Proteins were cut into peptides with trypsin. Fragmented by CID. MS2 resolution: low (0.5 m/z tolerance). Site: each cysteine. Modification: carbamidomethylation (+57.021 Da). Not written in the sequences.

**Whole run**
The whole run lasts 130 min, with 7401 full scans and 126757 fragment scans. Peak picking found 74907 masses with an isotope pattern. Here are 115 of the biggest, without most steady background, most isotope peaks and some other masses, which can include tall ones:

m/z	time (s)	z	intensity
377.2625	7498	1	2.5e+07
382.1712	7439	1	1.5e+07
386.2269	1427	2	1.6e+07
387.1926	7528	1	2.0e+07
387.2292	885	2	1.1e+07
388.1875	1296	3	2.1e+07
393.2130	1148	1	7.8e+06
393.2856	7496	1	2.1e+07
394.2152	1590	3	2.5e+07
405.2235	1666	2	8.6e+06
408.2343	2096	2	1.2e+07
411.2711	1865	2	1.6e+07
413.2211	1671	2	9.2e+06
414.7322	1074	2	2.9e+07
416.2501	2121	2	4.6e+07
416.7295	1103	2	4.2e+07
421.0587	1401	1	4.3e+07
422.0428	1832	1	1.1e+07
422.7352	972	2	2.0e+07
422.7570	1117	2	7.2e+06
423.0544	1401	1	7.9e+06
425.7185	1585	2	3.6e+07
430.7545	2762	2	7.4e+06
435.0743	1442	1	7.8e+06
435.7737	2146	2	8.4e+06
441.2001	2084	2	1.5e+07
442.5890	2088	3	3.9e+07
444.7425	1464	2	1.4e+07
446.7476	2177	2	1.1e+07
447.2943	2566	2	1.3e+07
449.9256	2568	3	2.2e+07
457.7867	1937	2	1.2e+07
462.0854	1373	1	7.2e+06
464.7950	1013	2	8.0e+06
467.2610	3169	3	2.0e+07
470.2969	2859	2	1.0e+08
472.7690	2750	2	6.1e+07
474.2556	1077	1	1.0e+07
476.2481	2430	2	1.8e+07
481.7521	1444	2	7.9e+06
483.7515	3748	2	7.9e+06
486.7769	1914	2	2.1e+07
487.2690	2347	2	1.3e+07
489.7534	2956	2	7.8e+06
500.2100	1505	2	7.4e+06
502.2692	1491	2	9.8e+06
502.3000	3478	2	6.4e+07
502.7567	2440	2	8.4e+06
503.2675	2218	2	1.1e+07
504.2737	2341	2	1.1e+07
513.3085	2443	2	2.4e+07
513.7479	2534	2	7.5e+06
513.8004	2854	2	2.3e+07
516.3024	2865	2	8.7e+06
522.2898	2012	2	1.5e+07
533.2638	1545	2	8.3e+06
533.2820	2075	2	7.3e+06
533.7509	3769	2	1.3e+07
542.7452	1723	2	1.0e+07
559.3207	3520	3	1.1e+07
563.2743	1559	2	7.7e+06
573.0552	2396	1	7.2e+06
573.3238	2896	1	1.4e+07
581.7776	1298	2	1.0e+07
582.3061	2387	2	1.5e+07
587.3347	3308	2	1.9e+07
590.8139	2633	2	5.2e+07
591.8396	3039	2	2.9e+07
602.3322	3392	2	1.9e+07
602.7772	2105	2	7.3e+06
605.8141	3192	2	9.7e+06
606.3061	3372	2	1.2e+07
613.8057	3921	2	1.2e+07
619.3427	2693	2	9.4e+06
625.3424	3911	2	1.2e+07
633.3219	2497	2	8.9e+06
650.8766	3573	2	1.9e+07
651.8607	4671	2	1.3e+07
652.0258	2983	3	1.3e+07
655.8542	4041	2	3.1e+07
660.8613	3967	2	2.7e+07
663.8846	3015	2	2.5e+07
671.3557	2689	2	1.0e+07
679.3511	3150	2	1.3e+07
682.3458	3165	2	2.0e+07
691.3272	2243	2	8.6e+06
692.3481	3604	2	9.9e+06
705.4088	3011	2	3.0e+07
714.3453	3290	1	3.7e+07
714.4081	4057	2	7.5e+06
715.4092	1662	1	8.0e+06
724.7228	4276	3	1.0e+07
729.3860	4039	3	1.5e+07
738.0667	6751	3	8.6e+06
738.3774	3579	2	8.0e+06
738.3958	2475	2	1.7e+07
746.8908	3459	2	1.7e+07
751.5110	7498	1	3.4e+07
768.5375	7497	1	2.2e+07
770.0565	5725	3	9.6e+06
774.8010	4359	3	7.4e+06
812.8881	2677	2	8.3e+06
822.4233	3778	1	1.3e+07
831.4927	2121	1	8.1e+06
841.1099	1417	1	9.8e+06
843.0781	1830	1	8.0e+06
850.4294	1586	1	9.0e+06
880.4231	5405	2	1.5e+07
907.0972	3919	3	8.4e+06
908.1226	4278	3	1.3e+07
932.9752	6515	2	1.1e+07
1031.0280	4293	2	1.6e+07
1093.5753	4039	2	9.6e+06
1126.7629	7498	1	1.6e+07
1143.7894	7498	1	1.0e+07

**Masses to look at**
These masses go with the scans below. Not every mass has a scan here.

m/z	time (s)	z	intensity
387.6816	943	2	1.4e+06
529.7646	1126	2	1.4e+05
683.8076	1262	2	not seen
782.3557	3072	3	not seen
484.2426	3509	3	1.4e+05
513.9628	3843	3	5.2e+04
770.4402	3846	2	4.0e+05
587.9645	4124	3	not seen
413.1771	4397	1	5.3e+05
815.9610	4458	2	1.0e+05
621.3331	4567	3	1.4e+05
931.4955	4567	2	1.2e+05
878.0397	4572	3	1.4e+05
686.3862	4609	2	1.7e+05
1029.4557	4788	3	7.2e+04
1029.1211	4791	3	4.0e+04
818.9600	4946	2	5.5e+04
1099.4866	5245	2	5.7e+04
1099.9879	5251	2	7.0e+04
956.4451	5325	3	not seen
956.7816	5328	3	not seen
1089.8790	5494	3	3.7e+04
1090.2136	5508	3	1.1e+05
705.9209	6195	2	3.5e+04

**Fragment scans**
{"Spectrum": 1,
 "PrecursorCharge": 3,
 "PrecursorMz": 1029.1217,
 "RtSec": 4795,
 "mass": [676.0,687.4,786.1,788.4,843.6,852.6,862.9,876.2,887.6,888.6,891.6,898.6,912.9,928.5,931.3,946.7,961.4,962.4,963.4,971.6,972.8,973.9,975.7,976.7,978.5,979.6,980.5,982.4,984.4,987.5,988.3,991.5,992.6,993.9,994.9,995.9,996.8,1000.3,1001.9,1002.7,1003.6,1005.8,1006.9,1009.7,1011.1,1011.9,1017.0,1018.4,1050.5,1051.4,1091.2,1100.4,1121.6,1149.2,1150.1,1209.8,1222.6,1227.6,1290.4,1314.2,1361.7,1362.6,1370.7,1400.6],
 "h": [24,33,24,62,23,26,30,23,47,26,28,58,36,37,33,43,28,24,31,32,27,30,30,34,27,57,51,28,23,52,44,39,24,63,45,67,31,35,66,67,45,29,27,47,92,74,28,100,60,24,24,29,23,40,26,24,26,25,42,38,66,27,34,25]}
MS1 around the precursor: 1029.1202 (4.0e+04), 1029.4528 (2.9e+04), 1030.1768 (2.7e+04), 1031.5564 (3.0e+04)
Suggested sequence: LDGPGESSFADDVASDDDGNAYVTDILGNR (confidence 0.90)
Peak annotations: 687.4 is y6, 788.4 is y7, 862.9 is y16^2, 887.6 is y8, 888.6 is y8 isotope, 898.6 is y17^2, 961.4 is b10, 1005.8 is y19^2, 1018.4 is b21^2, 1050.5 is y9, 1051.4 is y9 isotope, 1091.2 is b22-H2O^2, 1100.4 is b22^2, 1121.6 is y10, 1290.4 is b13, 1314.2 is b26^2, 1361.7 is b14 or b27-H2O^2, 1370.7 is b27^2, 1400.6 is y27^2

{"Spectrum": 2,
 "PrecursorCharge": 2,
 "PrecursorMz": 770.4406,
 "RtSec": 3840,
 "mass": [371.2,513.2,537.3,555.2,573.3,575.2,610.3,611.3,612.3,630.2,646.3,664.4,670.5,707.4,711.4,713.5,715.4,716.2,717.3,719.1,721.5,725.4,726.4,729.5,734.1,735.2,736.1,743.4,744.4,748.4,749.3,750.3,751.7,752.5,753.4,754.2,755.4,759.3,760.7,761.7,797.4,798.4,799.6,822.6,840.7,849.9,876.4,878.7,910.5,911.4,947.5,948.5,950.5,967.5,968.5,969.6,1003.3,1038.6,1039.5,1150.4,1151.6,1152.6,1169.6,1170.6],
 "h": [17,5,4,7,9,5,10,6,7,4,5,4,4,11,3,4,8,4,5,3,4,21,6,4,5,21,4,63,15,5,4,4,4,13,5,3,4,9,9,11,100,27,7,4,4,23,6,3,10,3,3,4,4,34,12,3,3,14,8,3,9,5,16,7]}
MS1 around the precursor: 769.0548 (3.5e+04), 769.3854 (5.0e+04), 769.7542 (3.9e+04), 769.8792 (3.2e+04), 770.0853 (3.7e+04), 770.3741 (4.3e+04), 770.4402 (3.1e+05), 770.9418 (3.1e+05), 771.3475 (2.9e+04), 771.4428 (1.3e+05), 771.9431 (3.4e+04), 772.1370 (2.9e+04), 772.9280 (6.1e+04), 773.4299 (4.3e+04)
Suggested sequence: TSSLLAGIPETVPVR (confidence 0.99)
Peak annotations: 371.2 is y3 or b4-H2O, 555.2 is b6-H2O, 573.3 is b6, 612.3 is b7-H2O, 630.2 is b7, 715.4 is a8, 725.4 is b8-H2O, 726.4 is b8-H2O isotope, 743.4 is b8, 744.4 is b8 isotope, 761.7 is parent-H2O^2, 797.4 is y7, 798.4 is y7 isotope, 910.5 is y8, 911.4 is y8 isotope, 950.5 is y9-NH3, 967.5 is y9, 968.5 is y9 isotope, 1038.6 is y10, 1039.5 is y10 isotope, 1151.6 is y11, 1152.6 is y11 isotope, 1169.6 is b12, 1170.6 is b12 isotope

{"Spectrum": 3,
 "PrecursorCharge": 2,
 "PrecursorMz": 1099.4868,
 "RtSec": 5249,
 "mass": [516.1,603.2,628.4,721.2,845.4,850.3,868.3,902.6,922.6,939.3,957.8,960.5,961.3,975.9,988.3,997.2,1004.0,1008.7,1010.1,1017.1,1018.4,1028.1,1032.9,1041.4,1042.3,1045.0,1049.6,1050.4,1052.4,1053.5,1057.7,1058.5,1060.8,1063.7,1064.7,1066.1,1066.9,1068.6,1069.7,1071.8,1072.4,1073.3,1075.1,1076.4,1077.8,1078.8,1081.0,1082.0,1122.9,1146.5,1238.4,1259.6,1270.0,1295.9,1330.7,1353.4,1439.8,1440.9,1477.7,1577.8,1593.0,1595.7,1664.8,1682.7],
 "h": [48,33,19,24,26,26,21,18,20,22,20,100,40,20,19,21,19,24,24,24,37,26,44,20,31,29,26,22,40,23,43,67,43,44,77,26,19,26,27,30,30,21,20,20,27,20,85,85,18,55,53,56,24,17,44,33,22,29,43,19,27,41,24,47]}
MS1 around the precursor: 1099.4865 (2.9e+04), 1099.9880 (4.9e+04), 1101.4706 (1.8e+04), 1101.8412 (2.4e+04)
Suggested sequence: DYGQEGAFALWDELSPEDR (confidence 0.99)
Peak annotations: 516.1 is y4, 603.2 is y5, 721.2 is b7, 845.4 is y7, 850.3 is b8-H2O, 868.3 is b8, 939.3 is b9, 960.5 is y8 or y17^2, 1042.3 is y18^2, 1052.4 is b10, 1053.5 is b10 isotope, 1146.5 is y9, 1238.4 is b11, 1259.6 is y10, 1330.7 is y11, 1353.4 is b12, 1477.7 is y12, 1577.8 is b14-H2O, 1595.7 is b14, 1664.8 is b15-H2O, 1682.7 is b15

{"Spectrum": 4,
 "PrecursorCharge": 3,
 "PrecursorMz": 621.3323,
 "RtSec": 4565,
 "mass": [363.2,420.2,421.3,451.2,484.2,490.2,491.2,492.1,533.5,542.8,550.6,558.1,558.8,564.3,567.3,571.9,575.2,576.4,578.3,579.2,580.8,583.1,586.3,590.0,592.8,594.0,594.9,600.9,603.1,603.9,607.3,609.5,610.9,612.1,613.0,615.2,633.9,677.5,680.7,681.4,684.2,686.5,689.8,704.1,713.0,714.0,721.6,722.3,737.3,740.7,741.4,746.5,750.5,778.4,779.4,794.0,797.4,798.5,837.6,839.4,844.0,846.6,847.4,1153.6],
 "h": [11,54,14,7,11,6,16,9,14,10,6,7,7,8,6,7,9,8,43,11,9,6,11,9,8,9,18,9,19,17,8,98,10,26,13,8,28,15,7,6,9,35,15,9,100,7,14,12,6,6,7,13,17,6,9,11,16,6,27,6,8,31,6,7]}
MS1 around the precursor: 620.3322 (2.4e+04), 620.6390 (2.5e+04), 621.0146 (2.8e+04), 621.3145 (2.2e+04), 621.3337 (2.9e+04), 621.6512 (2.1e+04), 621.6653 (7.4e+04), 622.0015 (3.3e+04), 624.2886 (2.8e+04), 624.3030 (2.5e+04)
Suggested sequence: AVSLLEAIDTASLSAGSTR (confidence 0.99)
Peak annotations: 363.2 is y3, 420.2 is y4, 421.3 is y4 isotope, 484.2 is b5, 491.2 is y5, 533.5 is y11^2, 542.8 is b11^2, 578.3 is y6, 579.2 is y6 isotope, 586.3 is b12^2, 590.0 is y12^2, 633.9 is b13-H2O^2, 677.5 is b14-H2O^2, 684.2 is b7, 686.5 is b14^2, 689.8 is y14^2, 713.0 is b15-H2O^2, 722.3 is b15^2, 737.3 is y15-H2O^2, 741.4 is b16-H2O^2, 746.5 is y15^2, 750.5 is b16^2, 778.4 is y8, 779.4 is b8-H2O, 794.0 is b17^2 or y16-H2O^2, 797.4 is b8, 798.5 is b8 isotope, 837.6 is y17-H2O^2, 846.6 is y17^2, 1153.6 is b12-H2O

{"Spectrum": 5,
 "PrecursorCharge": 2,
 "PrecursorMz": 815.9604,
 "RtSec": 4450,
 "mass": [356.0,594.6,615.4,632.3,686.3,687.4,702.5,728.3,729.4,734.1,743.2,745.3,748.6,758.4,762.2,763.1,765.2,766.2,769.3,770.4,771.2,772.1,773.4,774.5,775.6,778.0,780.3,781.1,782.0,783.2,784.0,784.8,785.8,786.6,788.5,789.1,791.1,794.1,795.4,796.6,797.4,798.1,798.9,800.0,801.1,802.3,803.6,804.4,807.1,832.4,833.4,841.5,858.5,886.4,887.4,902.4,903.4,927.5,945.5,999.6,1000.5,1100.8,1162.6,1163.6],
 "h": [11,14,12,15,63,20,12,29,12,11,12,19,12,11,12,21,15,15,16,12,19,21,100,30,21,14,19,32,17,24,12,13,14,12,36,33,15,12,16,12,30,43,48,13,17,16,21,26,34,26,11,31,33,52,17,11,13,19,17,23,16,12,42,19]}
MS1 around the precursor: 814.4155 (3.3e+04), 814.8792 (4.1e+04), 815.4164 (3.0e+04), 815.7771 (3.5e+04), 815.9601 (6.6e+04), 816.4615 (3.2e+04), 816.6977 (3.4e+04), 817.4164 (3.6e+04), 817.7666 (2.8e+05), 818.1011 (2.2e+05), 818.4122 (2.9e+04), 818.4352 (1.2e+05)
Suggested sequence: INAGIYLLSPSVLDR (confidence 0.99)
Peak annotations: 356.0 is b4, 615.4 is b6-NH3, 632.3 is b6, 686.3 is y6, 687.4 is y6 isotope, 702.5 is y13^2, 728.3 is b7-NH3, 729.4 is b7-NH3 isotope, 745.3 is b7, 773.4 is y7, 774.5 is y7 isotope, 807.1 is parent-H2O^2, 841.5 is b8-NH3, 858.5 is b8, 886.4 is y8, 887.4 is y8 isotope, 927.5 is b9-H2O, 945.5 is b9, 999.6 is y9, 1000.5 is y9 isotope, 1162.6 is y10, 1163.6 is y10 isotope

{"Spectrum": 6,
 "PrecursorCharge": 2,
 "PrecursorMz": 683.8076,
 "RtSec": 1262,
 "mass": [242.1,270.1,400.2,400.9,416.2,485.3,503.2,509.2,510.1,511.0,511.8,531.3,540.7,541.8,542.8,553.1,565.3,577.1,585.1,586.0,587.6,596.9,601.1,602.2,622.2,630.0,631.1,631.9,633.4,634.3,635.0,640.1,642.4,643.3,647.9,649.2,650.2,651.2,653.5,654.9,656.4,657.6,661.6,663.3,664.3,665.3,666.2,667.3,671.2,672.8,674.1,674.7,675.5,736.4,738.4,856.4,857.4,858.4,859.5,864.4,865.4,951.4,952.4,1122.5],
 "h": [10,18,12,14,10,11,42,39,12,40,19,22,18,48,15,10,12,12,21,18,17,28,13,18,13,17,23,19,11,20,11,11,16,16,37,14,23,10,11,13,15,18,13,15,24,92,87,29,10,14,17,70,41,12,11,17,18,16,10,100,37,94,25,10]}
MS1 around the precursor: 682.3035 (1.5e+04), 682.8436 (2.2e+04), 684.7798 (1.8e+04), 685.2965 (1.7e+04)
Suggested sequence: SSLQSPSDDSTSR (confidence 0.95)
Peak annotations: 270.1 is b3-H2O, 416.2 is b4, 485.3 is b5-H2O, 503.2 is b5, 565.3 is y5, 596.9 is y11^2, 663.3 is y6-NH3, 674.7 is parent-H2O^2, 864.4 is y8, 865.4 is y8 isotope, 951.4 is y9, 952.4 is y9 isotope

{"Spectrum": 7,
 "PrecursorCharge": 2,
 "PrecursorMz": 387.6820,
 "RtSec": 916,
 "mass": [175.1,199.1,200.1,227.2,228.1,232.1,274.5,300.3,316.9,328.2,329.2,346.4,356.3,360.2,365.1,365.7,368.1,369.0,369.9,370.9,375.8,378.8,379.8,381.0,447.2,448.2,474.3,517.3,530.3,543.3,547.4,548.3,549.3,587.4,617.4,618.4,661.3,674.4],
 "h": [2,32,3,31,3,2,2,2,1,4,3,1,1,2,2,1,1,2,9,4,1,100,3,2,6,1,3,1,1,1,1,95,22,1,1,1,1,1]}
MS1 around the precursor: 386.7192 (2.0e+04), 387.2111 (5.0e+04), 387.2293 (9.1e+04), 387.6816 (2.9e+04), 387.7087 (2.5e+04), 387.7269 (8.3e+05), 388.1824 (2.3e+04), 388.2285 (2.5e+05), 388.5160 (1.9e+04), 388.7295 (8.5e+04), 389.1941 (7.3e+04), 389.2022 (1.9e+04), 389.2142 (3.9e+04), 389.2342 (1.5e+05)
Suggested sequence: not identified

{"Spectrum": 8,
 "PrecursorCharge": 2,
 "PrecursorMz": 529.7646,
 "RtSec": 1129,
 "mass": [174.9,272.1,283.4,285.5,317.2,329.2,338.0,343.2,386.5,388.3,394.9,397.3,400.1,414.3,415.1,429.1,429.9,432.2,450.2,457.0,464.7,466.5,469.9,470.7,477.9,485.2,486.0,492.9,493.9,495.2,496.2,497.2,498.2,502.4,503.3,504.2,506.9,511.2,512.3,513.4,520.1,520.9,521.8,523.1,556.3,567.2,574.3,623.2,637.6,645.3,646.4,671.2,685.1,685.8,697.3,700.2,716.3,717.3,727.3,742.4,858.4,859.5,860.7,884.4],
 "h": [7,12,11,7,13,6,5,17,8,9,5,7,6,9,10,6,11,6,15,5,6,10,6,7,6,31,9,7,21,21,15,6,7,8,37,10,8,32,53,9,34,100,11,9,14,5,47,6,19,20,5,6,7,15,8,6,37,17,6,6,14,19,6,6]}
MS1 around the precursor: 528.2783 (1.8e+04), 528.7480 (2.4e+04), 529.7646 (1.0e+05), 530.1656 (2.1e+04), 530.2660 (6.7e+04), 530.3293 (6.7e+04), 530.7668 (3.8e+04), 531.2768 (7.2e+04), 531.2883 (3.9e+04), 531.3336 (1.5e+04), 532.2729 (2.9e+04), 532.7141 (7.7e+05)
Suggested sequence: AEAAAAADAAAR (confidence 0.99)
Peak annotations: 272.1 is b3, 317.2 is y3, 343.2 is b4, 388.3 is y4, 414.3 is b5, 429.9 is y10^2, 485.2 is b6, 486.0 is b6 isotope, 503.3 is y5, 504.2 is y5 isotope, 520.9 is parent-H2O^2, 556.3 is b7 or y6-H2O, 574.3 is y6, 645.3 is y7, 646.4 is y7 isotope, 671.2 is b8, 716.3 is y8, 717.3 is y8 isotope, 742.4 is b9, 858.4 is y10, 884.4 is b11

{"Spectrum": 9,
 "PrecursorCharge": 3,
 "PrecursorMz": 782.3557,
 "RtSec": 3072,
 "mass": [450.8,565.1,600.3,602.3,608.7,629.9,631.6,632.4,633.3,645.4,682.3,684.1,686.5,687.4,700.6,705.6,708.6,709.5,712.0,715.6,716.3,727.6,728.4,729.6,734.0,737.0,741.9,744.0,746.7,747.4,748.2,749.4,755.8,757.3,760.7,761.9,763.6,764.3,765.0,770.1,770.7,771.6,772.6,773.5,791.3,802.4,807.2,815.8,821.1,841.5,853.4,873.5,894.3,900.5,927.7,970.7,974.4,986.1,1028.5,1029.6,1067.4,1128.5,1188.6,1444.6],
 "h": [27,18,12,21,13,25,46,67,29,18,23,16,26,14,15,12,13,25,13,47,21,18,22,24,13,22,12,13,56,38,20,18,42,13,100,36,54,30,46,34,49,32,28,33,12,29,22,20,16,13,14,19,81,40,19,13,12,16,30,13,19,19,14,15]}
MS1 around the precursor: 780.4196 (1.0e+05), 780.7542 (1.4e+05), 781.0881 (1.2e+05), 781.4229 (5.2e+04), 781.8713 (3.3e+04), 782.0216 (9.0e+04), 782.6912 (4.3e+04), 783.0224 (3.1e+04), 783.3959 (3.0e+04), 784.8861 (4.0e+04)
Suggested sequence: VLSQQMDYYSNDPSADQINR at M+1 (confidence 0.90)
Peak annotations: 450.8 is y8^2, 608.7 is y11^2 or b10^2, 645.4 is y5, 802.4 is b7, 841.5 is b15-H2O^2, 900.5 is y8, 1028.5 is b18^2, 1128.5 is b9, 1444.6 is b12

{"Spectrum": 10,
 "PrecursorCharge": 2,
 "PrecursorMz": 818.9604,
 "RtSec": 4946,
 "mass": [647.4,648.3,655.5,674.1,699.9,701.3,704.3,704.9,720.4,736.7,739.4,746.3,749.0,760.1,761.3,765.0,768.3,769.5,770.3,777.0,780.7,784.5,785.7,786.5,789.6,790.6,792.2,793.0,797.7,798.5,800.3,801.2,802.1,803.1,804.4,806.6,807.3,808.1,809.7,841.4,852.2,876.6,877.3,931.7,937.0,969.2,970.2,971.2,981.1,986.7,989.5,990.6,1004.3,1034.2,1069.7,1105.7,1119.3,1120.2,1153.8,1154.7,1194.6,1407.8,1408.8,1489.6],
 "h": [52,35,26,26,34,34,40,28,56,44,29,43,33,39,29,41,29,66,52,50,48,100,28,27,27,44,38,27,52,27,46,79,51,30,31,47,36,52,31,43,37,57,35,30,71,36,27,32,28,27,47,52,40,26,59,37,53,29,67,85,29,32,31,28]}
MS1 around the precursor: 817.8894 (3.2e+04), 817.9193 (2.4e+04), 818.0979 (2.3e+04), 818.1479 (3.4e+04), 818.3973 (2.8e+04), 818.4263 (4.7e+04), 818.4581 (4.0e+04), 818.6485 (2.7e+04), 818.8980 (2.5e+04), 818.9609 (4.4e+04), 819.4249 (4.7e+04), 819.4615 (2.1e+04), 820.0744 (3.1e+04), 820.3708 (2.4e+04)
Suggested sequence: SGIYLDALGVYVRPL at M+1 (confidence 0.30)
Peak annotations: 647.4 is y5, 720.4 is b7, 746.3 is y6, 809.7 is parent-H2O^2, 989.5 is b10, 1407.8 is b13, 1408.8 is b13 isotope

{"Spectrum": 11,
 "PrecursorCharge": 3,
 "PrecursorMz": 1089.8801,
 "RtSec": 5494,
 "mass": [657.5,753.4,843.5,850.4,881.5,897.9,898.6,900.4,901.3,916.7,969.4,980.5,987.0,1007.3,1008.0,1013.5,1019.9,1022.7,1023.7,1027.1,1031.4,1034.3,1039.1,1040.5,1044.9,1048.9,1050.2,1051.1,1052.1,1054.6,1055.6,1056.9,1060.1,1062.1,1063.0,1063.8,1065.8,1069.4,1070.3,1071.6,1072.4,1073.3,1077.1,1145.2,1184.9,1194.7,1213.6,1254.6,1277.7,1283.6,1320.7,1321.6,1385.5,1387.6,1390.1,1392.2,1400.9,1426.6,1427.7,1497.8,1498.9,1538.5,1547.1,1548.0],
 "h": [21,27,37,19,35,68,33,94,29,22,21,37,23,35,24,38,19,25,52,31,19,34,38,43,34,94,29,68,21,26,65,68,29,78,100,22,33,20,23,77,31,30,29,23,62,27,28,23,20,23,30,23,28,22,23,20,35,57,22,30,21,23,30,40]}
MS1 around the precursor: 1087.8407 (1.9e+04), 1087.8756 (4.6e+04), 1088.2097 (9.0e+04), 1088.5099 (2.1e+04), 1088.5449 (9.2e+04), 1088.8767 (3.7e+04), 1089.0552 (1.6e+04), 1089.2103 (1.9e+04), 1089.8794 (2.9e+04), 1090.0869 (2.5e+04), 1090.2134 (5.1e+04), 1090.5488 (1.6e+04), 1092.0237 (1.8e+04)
Suggested sequence: ERPIGDLVVGLQQLGADADCFLGTNCPPVR (confidence 0.90)
Peak annotations: 753.4 is a7, 843.5 is y7, 881.5 is b17^2, 900.4 is y8, 901.3 is y8 isotope, 987.0 is y18-H2O^2, 1013.5 is y9, 1054.6 is b20^2, 1060.1 is y19^2, 1145.2 is y21^2, 1184.9 is b22^2, 1194.7 is y22^2, 1254.6 is b24-H2O^2, 1277.7 is b12, 1320.7 is y11 or b25^2, 1400.9 is b26^2, 1497.8 is b28^2, 1547.1 is b29^2

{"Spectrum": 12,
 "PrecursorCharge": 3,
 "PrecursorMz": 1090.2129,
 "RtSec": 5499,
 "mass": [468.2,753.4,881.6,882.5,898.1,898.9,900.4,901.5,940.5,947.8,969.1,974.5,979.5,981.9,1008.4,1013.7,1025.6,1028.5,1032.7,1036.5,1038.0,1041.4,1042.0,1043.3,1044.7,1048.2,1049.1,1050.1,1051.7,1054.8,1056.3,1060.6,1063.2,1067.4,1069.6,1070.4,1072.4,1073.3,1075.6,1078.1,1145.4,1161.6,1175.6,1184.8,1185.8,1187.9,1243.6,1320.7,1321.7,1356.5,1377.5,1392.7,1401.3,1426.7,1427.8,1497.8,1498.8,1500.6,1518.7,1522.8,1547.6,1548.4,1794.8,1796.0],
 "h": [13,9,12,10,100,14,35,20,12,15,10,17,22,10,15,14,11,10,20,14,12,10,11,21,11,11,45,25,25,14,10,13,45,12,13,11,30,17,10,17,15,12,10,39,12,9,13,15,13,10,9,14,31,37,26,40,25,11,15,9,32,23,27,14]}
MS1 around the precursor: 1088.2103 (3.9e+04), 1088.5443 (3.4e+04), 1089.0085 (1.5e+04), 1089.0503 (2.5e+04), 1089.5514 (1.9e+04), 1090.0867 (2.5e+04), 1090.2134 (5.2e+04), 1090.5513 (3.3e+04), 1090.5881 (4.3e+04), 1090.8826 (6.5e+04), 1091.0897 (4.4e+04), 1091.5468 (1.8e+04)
Suggested sequence: ERPIGDLVVGLQQLGADADCFLGTNCPPVR at M+1 (confidence 0.85)
Peak annotations: 468.2 is y4, 881.6 is b17^2, 900.4 is y8, 901.5 is y8 isotope, 974.5 is b19^2, 979.5 is b9, 1013.7 is y9, 1036.5 is b10, 1054.8 is b20^2, 1145.4 is y21^2, 1175.6 is b22-H2O^2, 1184.8 is b22^2, 1320.7 is y11 or b25^2, 1497.8 is b28^2, 1518.7 is b14, 1547.6 is b29^2

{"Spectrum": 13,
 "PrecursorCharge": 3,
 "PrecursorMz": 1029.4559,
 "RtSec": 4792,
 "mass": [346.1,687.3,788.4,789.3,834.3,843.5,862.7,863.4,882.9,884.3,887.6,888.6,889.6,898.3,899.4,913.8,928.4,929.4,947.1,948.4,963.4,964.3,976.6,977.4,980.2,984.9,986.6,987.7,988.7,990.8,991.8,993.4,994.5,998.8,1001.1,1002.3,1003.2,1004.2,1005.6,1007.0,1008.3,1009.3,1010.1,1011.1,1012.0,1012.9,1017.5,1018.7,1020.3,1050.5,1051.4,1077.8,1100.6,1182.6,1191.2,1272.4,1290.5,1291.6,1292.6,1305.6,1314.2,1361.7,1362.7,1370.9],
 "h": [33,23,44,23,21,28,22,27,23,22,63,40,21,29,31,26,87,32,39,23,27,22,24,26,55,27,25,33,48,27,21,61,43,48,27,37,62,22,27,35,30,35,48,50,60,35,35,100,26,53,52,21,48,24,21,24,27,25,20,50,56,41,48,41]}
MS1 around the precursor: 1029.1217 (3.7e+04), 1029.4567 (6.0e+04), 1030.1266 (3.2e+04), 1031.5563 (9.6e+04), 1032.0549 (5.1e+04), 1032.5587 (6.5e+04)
Suggested sequence: LDGPGESSFADDVASDDDGNAYVTDILGNR at M+1 (confidence 0.90)
Peak annotations: 346.1 is y3, 687.3 is y6, 788.4 is y7, 789.3 is y7 isotope, 863.4 is y16^2, 887.6 is y8, 888.6 is y8 isotope, 898.3 is y17^2, 948.4 is y18^2, 1005.6 is y19^2, 1018.7 is b21^2, 1050.5 is y9, 1191.2 is b24-H2O^2 or b12, 1272.4 is b13-H2O, 1290.5 is b13, 1291.6 is b13 isotope, 1314.2 is b26^2, 1361.7 is b14, 1370.9 is b27^2

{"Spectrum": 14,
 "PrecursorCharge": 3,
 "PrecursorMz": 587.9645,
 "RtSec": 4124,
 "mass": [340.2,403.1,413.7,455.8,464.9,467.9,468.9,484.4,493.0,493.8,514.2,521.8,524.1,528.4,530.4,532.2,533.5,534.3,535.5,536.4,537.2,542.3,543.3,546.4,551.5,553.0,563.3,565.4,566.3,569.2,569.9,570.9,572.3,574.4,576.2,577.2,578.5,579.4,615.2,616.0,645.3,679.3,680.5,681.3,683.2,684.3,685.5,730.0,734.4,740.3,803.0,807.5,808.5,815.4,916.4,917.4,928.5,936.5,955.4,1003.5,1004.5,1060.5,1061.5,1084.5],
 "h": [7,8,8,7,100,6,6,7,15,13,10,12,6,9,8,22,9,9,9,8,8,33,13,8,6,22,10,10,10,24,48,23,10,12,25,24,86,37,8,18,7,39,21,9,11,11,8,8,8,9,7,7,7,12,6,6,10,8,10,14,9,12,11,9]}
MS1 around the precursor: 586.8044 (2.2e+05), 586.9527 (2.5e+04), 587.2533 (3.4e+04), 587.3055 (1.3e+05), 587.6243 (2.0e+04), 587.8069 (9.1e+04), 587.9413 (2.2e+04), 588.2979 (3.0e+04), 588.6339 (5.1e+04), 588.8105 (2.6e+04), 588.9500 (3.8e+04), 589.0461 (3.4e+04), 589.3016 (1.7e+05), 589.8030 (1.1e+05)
Suggested sequence: KPQNPLEEFFEVER (confidence 0.99)
Peak annotations: 403.1 is y3, 413.7 is y6^2, 514.2 is y4-H2O, 532.2 is y4, 542.3 is b9^2, 565.4 is b5, 616.0 is b10^2, 679.3 is y5, 730.0 is b12^2, 807.5 is b7, 936.5 is b8, 955.4 is y7, 1084.5 is y8

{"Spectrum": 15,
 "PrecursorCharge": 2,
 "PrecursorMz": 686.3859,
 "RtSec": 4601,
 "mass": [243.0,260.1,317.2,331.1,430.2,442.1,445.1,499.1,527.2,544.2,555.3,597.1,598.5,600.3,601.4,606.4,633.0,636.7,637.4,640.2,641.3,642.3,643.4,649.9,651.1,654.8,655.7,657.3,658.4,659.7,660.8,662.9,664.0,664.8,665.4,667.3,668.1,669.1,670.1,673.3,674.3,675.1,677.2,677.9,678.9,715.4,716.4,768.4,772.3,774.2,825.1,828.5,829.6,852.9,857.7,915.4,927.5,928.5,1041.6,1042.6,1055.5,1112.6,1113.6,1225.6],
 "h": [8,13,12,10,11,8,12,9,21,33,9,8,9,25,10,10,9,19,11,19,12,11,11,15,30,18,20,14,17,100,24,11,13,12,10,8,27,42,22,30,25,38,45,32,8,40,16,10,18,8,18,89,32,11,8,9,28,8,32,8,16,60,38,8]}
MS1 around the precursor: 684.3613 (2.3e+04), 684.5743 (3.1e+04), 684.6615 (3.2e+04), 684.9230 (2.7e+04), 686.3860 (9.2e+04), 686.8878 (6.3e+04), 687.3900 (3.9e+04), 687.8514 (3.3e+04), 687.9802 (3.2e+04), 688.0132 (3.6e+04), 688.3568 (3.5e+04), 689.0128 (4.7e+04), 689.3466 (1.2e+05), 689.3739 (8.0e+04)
Suggested sequence: VCANVLDGLLGLK (confidence 0.99)
Peak annotations: 243.0 is y2-NH3 or b2-NH3, 260.1 is b2 or y2, 317.2 is y3, 331.1 is b3, 430.2 is y4, 445.1 is b4, 527.2 is b5-NH3, 544.2 is b5, 600.3 is y6, 601.4 is y6 isotope, 640.2 is b6-NH3, 657.3 is b6, 677.2 is parent-H2O^2, 715.4 is y7, 716.4 is y7 isotope, 772.3 is b7, 828.5 is y8, 829.6 is y8 isotope, 927.5 is y9, 928.5 is y9 isotope, 1041.6 is y10, 1042.6 is y10 isotope, 1055.5 is b10, 1112.6 is y11, 1113.6 is y11 isotope, 1225.6 is b12

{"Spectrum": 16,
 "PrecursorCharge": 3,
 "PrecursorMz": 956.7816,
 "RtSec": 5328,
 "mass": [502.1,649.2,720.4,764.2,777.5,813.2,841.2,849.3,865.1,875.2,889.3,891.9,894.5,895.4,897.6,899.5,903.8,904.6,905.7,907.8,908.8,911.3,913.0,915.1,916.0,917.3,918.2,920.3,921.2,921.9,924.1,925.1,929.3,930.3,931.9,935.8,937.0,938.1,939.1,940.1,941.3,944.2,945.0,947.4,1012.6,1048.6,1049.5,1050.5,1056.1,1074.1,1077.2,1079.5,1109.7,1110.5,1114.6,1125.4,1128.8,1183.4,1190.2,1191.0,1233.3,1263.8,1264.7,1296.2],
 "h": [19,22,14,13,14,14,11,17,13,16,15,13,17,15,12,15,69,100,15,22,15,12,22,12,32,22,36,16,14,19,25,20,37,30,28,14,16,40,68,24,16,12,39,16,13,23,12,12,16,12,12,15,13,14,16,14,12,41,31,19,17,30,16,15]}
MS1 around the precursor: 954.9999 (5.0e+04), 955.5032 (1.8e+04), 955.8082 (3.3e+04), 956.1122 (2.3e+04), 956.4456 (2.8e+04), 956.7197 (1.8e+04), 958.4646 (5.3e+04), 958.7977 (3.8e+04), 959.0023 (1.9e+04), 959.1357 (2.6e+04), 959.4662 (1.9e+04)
Suggested sequence: GAIVFPSVYESSFQGFTEAEAFDPDR at M+2 (confidence 0.90)
Peak annotations: 502.1 is y4, 649.2 is y5, 720.4 is y6, 849.3 is y7, 920.3 is y8, 1048.6 is y18^2, 1074.1 is b20^2, 1109.7 is b21^2, 1183.4 is b22^2, 1190.2 is y21^2, 1263.8 is y22^2

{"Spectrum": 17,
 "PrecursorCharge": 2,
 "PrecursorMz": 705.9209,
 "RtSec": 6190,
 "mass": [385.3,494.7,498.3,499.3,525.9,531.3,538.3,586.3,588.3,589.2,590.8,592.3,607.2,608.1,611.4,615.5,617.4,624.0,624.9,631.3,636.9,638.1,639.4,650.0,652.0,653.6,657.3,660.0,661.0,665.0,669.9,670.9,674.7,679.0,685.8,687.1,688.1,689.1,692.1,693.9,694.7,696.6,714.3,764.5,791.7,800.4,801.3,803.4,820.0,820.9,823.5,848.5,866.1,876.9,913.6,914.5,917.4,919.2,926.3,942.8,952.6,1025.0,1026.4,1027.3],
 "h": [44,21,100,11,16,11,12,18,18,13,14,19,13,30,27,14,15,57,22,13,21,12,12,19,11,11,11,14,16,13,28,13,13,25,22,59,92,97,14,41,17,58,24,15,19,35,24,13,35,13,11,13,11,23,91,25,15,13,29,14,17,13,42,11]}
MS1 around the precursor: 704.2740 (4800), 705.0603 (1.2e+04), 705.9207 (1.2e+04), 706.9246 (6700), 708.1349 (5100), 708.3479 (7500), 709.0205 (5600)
Suggested sequence: [Gln->pyro-Glu]-QALYELVILPLR (confidence 0.98)
Peak annotations: 385.3 is y3, 498.3 is y4, 499.3 is y4 isotope, 588.3 is b5, 611.4 is y5, 696.6 is parent-H2O^2, 800.4 is b7, 801.3 is b7 isotope, 823.5 is y7, 913.6 is b8, 914.5 is b8 isotope, 952.6 is y8, 1026.4 is b9, 1027.3 is b9 isotope

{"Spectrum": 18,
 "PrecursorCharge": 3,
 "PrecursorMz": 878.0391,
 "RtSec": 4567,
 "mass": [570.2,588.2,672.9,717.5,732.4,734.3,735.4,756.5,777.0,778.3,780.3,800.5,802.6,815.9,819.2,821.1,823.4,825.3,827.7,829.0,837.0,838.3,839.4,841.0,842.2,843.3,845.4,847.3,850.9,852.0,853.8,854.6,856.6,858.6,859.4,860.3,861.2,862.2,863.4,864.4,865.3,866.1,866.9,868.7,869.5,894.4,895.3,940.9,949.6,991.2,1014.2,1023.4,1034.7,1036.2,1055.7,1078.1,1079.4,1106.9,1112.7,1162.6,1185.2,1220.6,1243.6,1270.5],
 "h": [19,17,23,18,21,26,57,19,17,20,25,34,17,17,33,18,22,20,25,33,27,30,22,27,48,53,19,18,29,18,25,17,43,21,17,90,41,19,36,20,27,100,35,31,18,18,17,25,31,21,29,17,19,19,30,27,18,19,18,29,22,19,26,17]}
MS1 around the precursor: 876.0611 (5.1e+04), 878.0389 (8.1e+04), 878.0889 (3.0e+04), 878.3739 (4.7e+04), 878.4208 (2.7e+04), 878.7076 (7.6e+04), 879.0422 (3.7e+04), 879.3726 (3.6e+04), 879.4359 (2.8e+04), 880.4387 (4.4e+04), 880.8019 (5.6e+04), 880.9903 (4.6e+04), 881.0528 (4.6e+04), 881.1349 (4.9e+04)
Suggested sequence: ECGGALFQGLESLTDCCGGDGTTAR (confidence 0.90)
Peak annotations: 570.2 is b6-H2O, 588.2 is b6, 732.4 is b14^2, 734.3 is y8, 735.4 is b7, 800.5 is y15^2, 845.4 is b8-H2O, 856.6 is y16^2, 863.4 is b8, 864.4 is b8 isotope, 894.4 is y9, 949.6 is y18^2, 1162.6 is b11, 1270.5 is y12

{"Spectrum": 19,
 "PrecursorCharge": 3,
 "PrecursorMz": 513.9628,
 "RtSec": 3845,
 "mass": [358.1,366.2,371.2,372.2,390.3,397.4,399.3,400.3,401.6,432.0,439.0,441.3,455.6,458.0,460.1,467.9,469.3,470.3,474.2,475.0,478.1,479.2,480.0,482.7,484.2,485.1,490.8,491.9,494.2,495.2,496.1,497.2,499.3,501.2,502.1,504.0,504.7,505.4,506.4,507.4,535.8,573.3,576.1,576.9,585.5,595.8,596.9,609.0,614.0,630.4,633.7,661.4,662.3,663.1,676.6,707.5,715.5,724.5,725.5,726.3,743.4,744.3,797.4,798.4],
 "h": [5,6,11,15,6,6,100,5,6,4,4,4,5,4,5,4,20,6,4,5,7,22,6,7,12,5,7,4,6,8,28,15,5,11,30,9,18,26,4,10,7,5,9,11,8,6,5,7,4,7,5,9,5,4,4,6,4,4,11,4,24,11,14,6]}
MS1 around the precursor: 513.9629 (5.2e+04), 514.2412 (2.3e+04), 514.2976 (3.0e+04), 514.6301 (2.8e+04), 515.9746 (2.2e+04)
Same neutral mass as scan 2, at another charge and at about the same time. Shared peaks include that scan's b6, b7, b8 and y7.
Suggested sequence: TSSLLAGIPETVPVR (confidence 0.99)
Peak annotations: 371.2 is y3, 372.2 is b8^2, 399.3 is y7^2, 484.2 is y9^2 or b5-H2O, 502.1 is b5, 573.3 is b6, 585.5 is b12^2, 630.4 is b7, 743.4 is b8, 744.3 is b8 isotope, 797.4 is y7, 798.4 is y7 isotope

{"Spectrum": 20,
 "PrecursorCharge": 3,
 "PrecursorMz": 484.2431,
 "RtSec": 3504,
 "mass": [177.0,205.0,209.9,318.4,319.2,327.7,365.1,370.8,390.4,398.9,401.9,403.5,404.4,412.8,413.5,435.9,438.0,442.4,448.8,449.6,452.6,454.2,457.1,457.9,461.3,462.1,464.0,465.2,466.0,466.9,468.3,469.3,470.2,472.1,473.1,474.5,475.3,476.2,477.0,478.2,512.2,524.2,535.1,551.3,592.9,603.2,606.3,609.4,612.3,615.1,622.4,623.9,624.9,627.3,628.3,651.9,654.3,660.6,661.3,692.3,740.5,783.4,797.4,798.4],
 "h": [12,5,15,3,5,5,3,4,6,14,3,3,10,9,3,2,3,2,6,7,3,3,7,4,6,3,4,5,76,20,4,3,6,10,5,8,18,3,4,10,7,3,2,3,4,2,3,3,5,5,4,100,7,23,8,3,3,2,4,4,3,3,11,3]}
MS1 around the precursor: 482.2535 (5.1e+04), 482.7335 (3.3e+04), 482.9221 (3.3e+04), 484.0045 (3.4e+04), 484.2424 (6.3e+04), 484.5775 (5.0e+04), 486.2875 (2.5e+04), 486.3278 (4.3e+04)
Suggested sequence: GFAHLQGLDFMSK (confidence 0.99)
Peak annotations: 177.0 is a2, 205.0 is b2, 365.1 is y3, 412.8 is b8^2, 512.2 is y4, 623.9 is y11^2, 627.3 is y5, 628.3 is y5 isotope, 654.3 is b6, 740.5 is y6, 797.4 is y7, 798.4 is y7 isotope

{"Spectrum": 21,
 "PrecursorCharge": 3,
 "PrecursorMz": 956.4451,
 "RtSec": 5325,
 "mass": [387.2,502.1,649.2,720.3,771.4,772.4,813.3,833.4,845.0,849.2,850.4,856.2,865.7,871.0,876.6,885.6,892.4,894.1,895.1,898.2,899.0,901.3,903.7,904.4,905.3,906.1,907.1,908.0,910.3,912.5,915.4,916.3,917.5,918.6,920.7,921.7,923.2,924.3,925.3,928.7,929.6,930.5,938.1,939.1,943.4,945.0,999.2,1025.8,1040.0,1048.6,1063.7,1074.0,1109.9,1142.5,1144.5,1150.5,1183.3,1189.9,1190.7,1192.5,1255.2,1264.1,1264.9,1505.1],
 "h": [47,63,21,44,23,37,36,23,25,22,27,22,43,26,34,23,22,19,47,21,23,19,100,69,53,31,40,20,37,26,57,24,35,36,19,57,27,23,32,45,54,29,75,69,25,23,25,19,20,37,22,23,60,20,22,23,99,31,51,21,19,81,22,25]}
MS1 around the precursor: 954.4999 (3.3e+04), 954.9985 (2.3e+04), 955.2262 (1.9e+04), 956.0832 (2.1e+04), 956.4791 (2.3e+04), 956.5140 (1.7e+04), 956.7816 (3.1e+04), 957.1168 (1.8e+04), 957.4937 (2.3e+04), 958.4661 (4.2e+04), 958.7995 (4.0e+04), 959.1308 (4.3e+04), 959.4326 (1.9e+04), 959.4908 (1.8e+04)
Suggested sequence: GAIVFPSVYESSFQGFTEAEAFDPDR at M+1 (confidence 0.90)
Peak annotations: 387.2 is y3, 502.1 is y4, 649.2 is y5, 720.3 is y6, 771.4 is b8, 849.2 is y7, 1048.6 is y18^2, 1063.7 is b10, 1074.0 is b20^2, 1109.9 is b21^2, 1150.5 is y10 or b11, 1183.3 is b22^2, 1189.9 is y21^2

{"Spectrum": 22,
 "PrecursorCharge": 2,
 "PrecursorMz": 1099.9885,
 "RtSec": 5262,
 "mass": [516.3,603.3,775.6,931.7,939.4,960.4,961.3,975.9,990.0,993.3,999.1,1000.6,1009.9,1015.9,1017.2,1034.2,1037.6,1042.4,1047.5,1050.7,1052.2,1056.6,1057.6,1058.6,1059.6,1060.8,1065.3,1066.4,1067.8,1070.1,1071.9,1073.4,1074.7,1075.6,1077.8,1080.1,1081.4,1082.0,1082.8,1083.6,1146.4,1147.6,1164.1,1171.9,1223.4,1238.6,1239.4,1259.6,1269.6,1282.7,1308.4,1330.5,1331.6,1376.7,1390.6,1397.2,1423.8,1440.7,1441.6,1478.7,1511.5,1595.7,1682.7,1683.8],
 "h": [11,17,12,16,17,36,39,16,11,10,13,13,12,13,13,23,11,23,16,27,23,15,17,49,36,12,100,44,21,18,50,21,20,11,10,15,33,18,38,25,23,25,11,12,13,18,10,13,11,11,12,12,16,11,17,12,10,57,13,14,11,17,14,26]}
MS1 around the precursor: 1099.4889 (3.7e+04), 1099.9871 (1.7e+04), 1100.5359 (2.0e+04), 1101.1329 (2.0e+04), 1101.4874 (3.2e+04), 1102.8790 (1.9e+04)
Suggested sequence: DYGQEGAFALWDELSPEDR at M+1 (confidence 0.90)
Peak annotations: 516.3 is y4, 603.3 is y5, 939.4 is b9, 960.4 is y8, 1146.4 is y9, 1238.6 is b11, 1259.6 is y10, 1330.5 is y11, 1595.7 is b14, 1682.7 is b15

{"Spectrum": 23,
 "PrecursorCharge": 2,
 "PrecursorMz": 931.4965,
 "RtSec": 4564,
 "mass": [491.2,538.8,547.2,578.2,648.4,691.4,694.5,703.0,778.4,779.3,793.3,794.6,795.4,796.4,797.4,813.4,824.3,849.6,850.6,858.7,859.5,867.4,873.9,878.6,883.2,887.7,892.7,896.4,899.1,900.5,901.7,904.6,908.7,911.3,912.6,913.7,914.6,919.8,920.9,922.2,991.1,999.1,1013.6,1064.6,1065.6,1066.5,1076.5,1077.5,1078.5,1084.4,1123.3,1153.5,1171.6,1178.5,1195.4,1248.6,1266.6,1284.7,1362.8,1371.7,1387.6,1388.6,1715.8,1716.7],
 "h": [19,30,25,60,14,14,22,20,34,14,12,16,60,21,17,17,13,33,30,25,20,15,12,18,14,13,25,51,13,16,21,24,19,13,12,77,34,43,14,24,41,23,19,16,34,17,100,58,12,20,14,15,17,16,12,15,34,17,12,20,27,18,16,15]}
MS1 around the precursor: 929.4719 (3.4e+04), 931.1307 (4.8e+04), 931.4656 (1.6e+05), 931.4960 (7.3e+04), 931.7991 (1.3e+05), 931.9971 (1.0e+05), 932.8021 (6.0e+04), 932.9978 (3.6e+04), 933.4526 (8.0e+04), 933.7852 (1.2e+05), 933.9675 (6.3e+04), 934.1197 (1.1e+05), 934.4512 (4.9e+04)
Same neutral mass as scan 4, at another charge and at about the same time. Recurring here: scan 4's y5, y6 and y8.
Suggested sequence: AVSLLEAIDTASLSAGSTR (confidence 0.99)
Peak annotations: 491.2 is y5, 578.2 is y6, 691.4 is y7, 778.4 is y8, 779.3 is y8 isotope, 849.6 is y9, 896.4 is y18^2, 912.6 is b9, 1013.6 is b10, 1065.6 is y11, 1084.4 is b11, 1153.5 is b12-H2O, 1171.6 is b12, 1178.5 is y12, 1266.6 is b13-H2O, 1284.7 is b13, 1371.7 is b14

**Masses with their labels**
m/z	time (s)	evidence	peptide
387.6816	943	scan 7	unknown
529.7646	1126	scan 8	AEAAAAADAAAR
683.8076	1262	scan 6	SSLQSPSDDSTSR
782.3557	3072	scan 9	VLSQQMDYYSNDPSADQINR at M+1
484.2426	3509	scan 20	GFAHLQGLDFMSK
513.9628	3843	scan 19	TSSLLAGIPETVPVR
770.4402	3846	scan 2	TSSLLAGIPETVPVR
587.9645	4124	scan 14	KPQNPLEEFFEVER
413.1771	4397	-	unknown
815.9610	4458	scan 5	INAGIYLLSPSVLDR
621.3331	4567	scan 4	AVSLLEAIDTASLSAGSTR
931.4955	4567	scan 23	AVSLLEAIDTASLSAGSTR
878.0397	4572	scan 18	ECGGALFQGLESLTDCCGGDGTTAR
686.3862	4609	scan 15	VCANVLDGLLGLK
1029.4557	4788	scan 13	LDGPGESSFADDVASDDDGNAYVTDILGNR at M+1
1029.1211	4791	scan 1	LDGPGESSFADDVASDDDGNAYVTDILGNR
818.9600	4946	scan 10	SGIYLDALGVYVRPL at M+1 (only a guess)
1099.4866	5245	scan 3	DYGQEGAFALWDELSPEDR
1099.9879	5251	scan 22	DYGQEGAFALWDELSPEDR at M+1
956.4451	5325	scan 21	GAIVFPSVYESSFQGFTEAEAFDPDR at M+1
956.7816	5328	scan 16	GAIVFPSVYESSFQGFTEAEAFDPDR at M+2
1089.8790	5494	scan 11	ERPIGDLVVGLQQLGADADCFLGTNCPPVR
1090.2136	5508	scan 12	ERPIGDLVVGLQQLGADADCFLGTNCPPVR at M+1
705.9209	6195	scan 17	[Gln->pyro-Glu]-QALYELVILPLR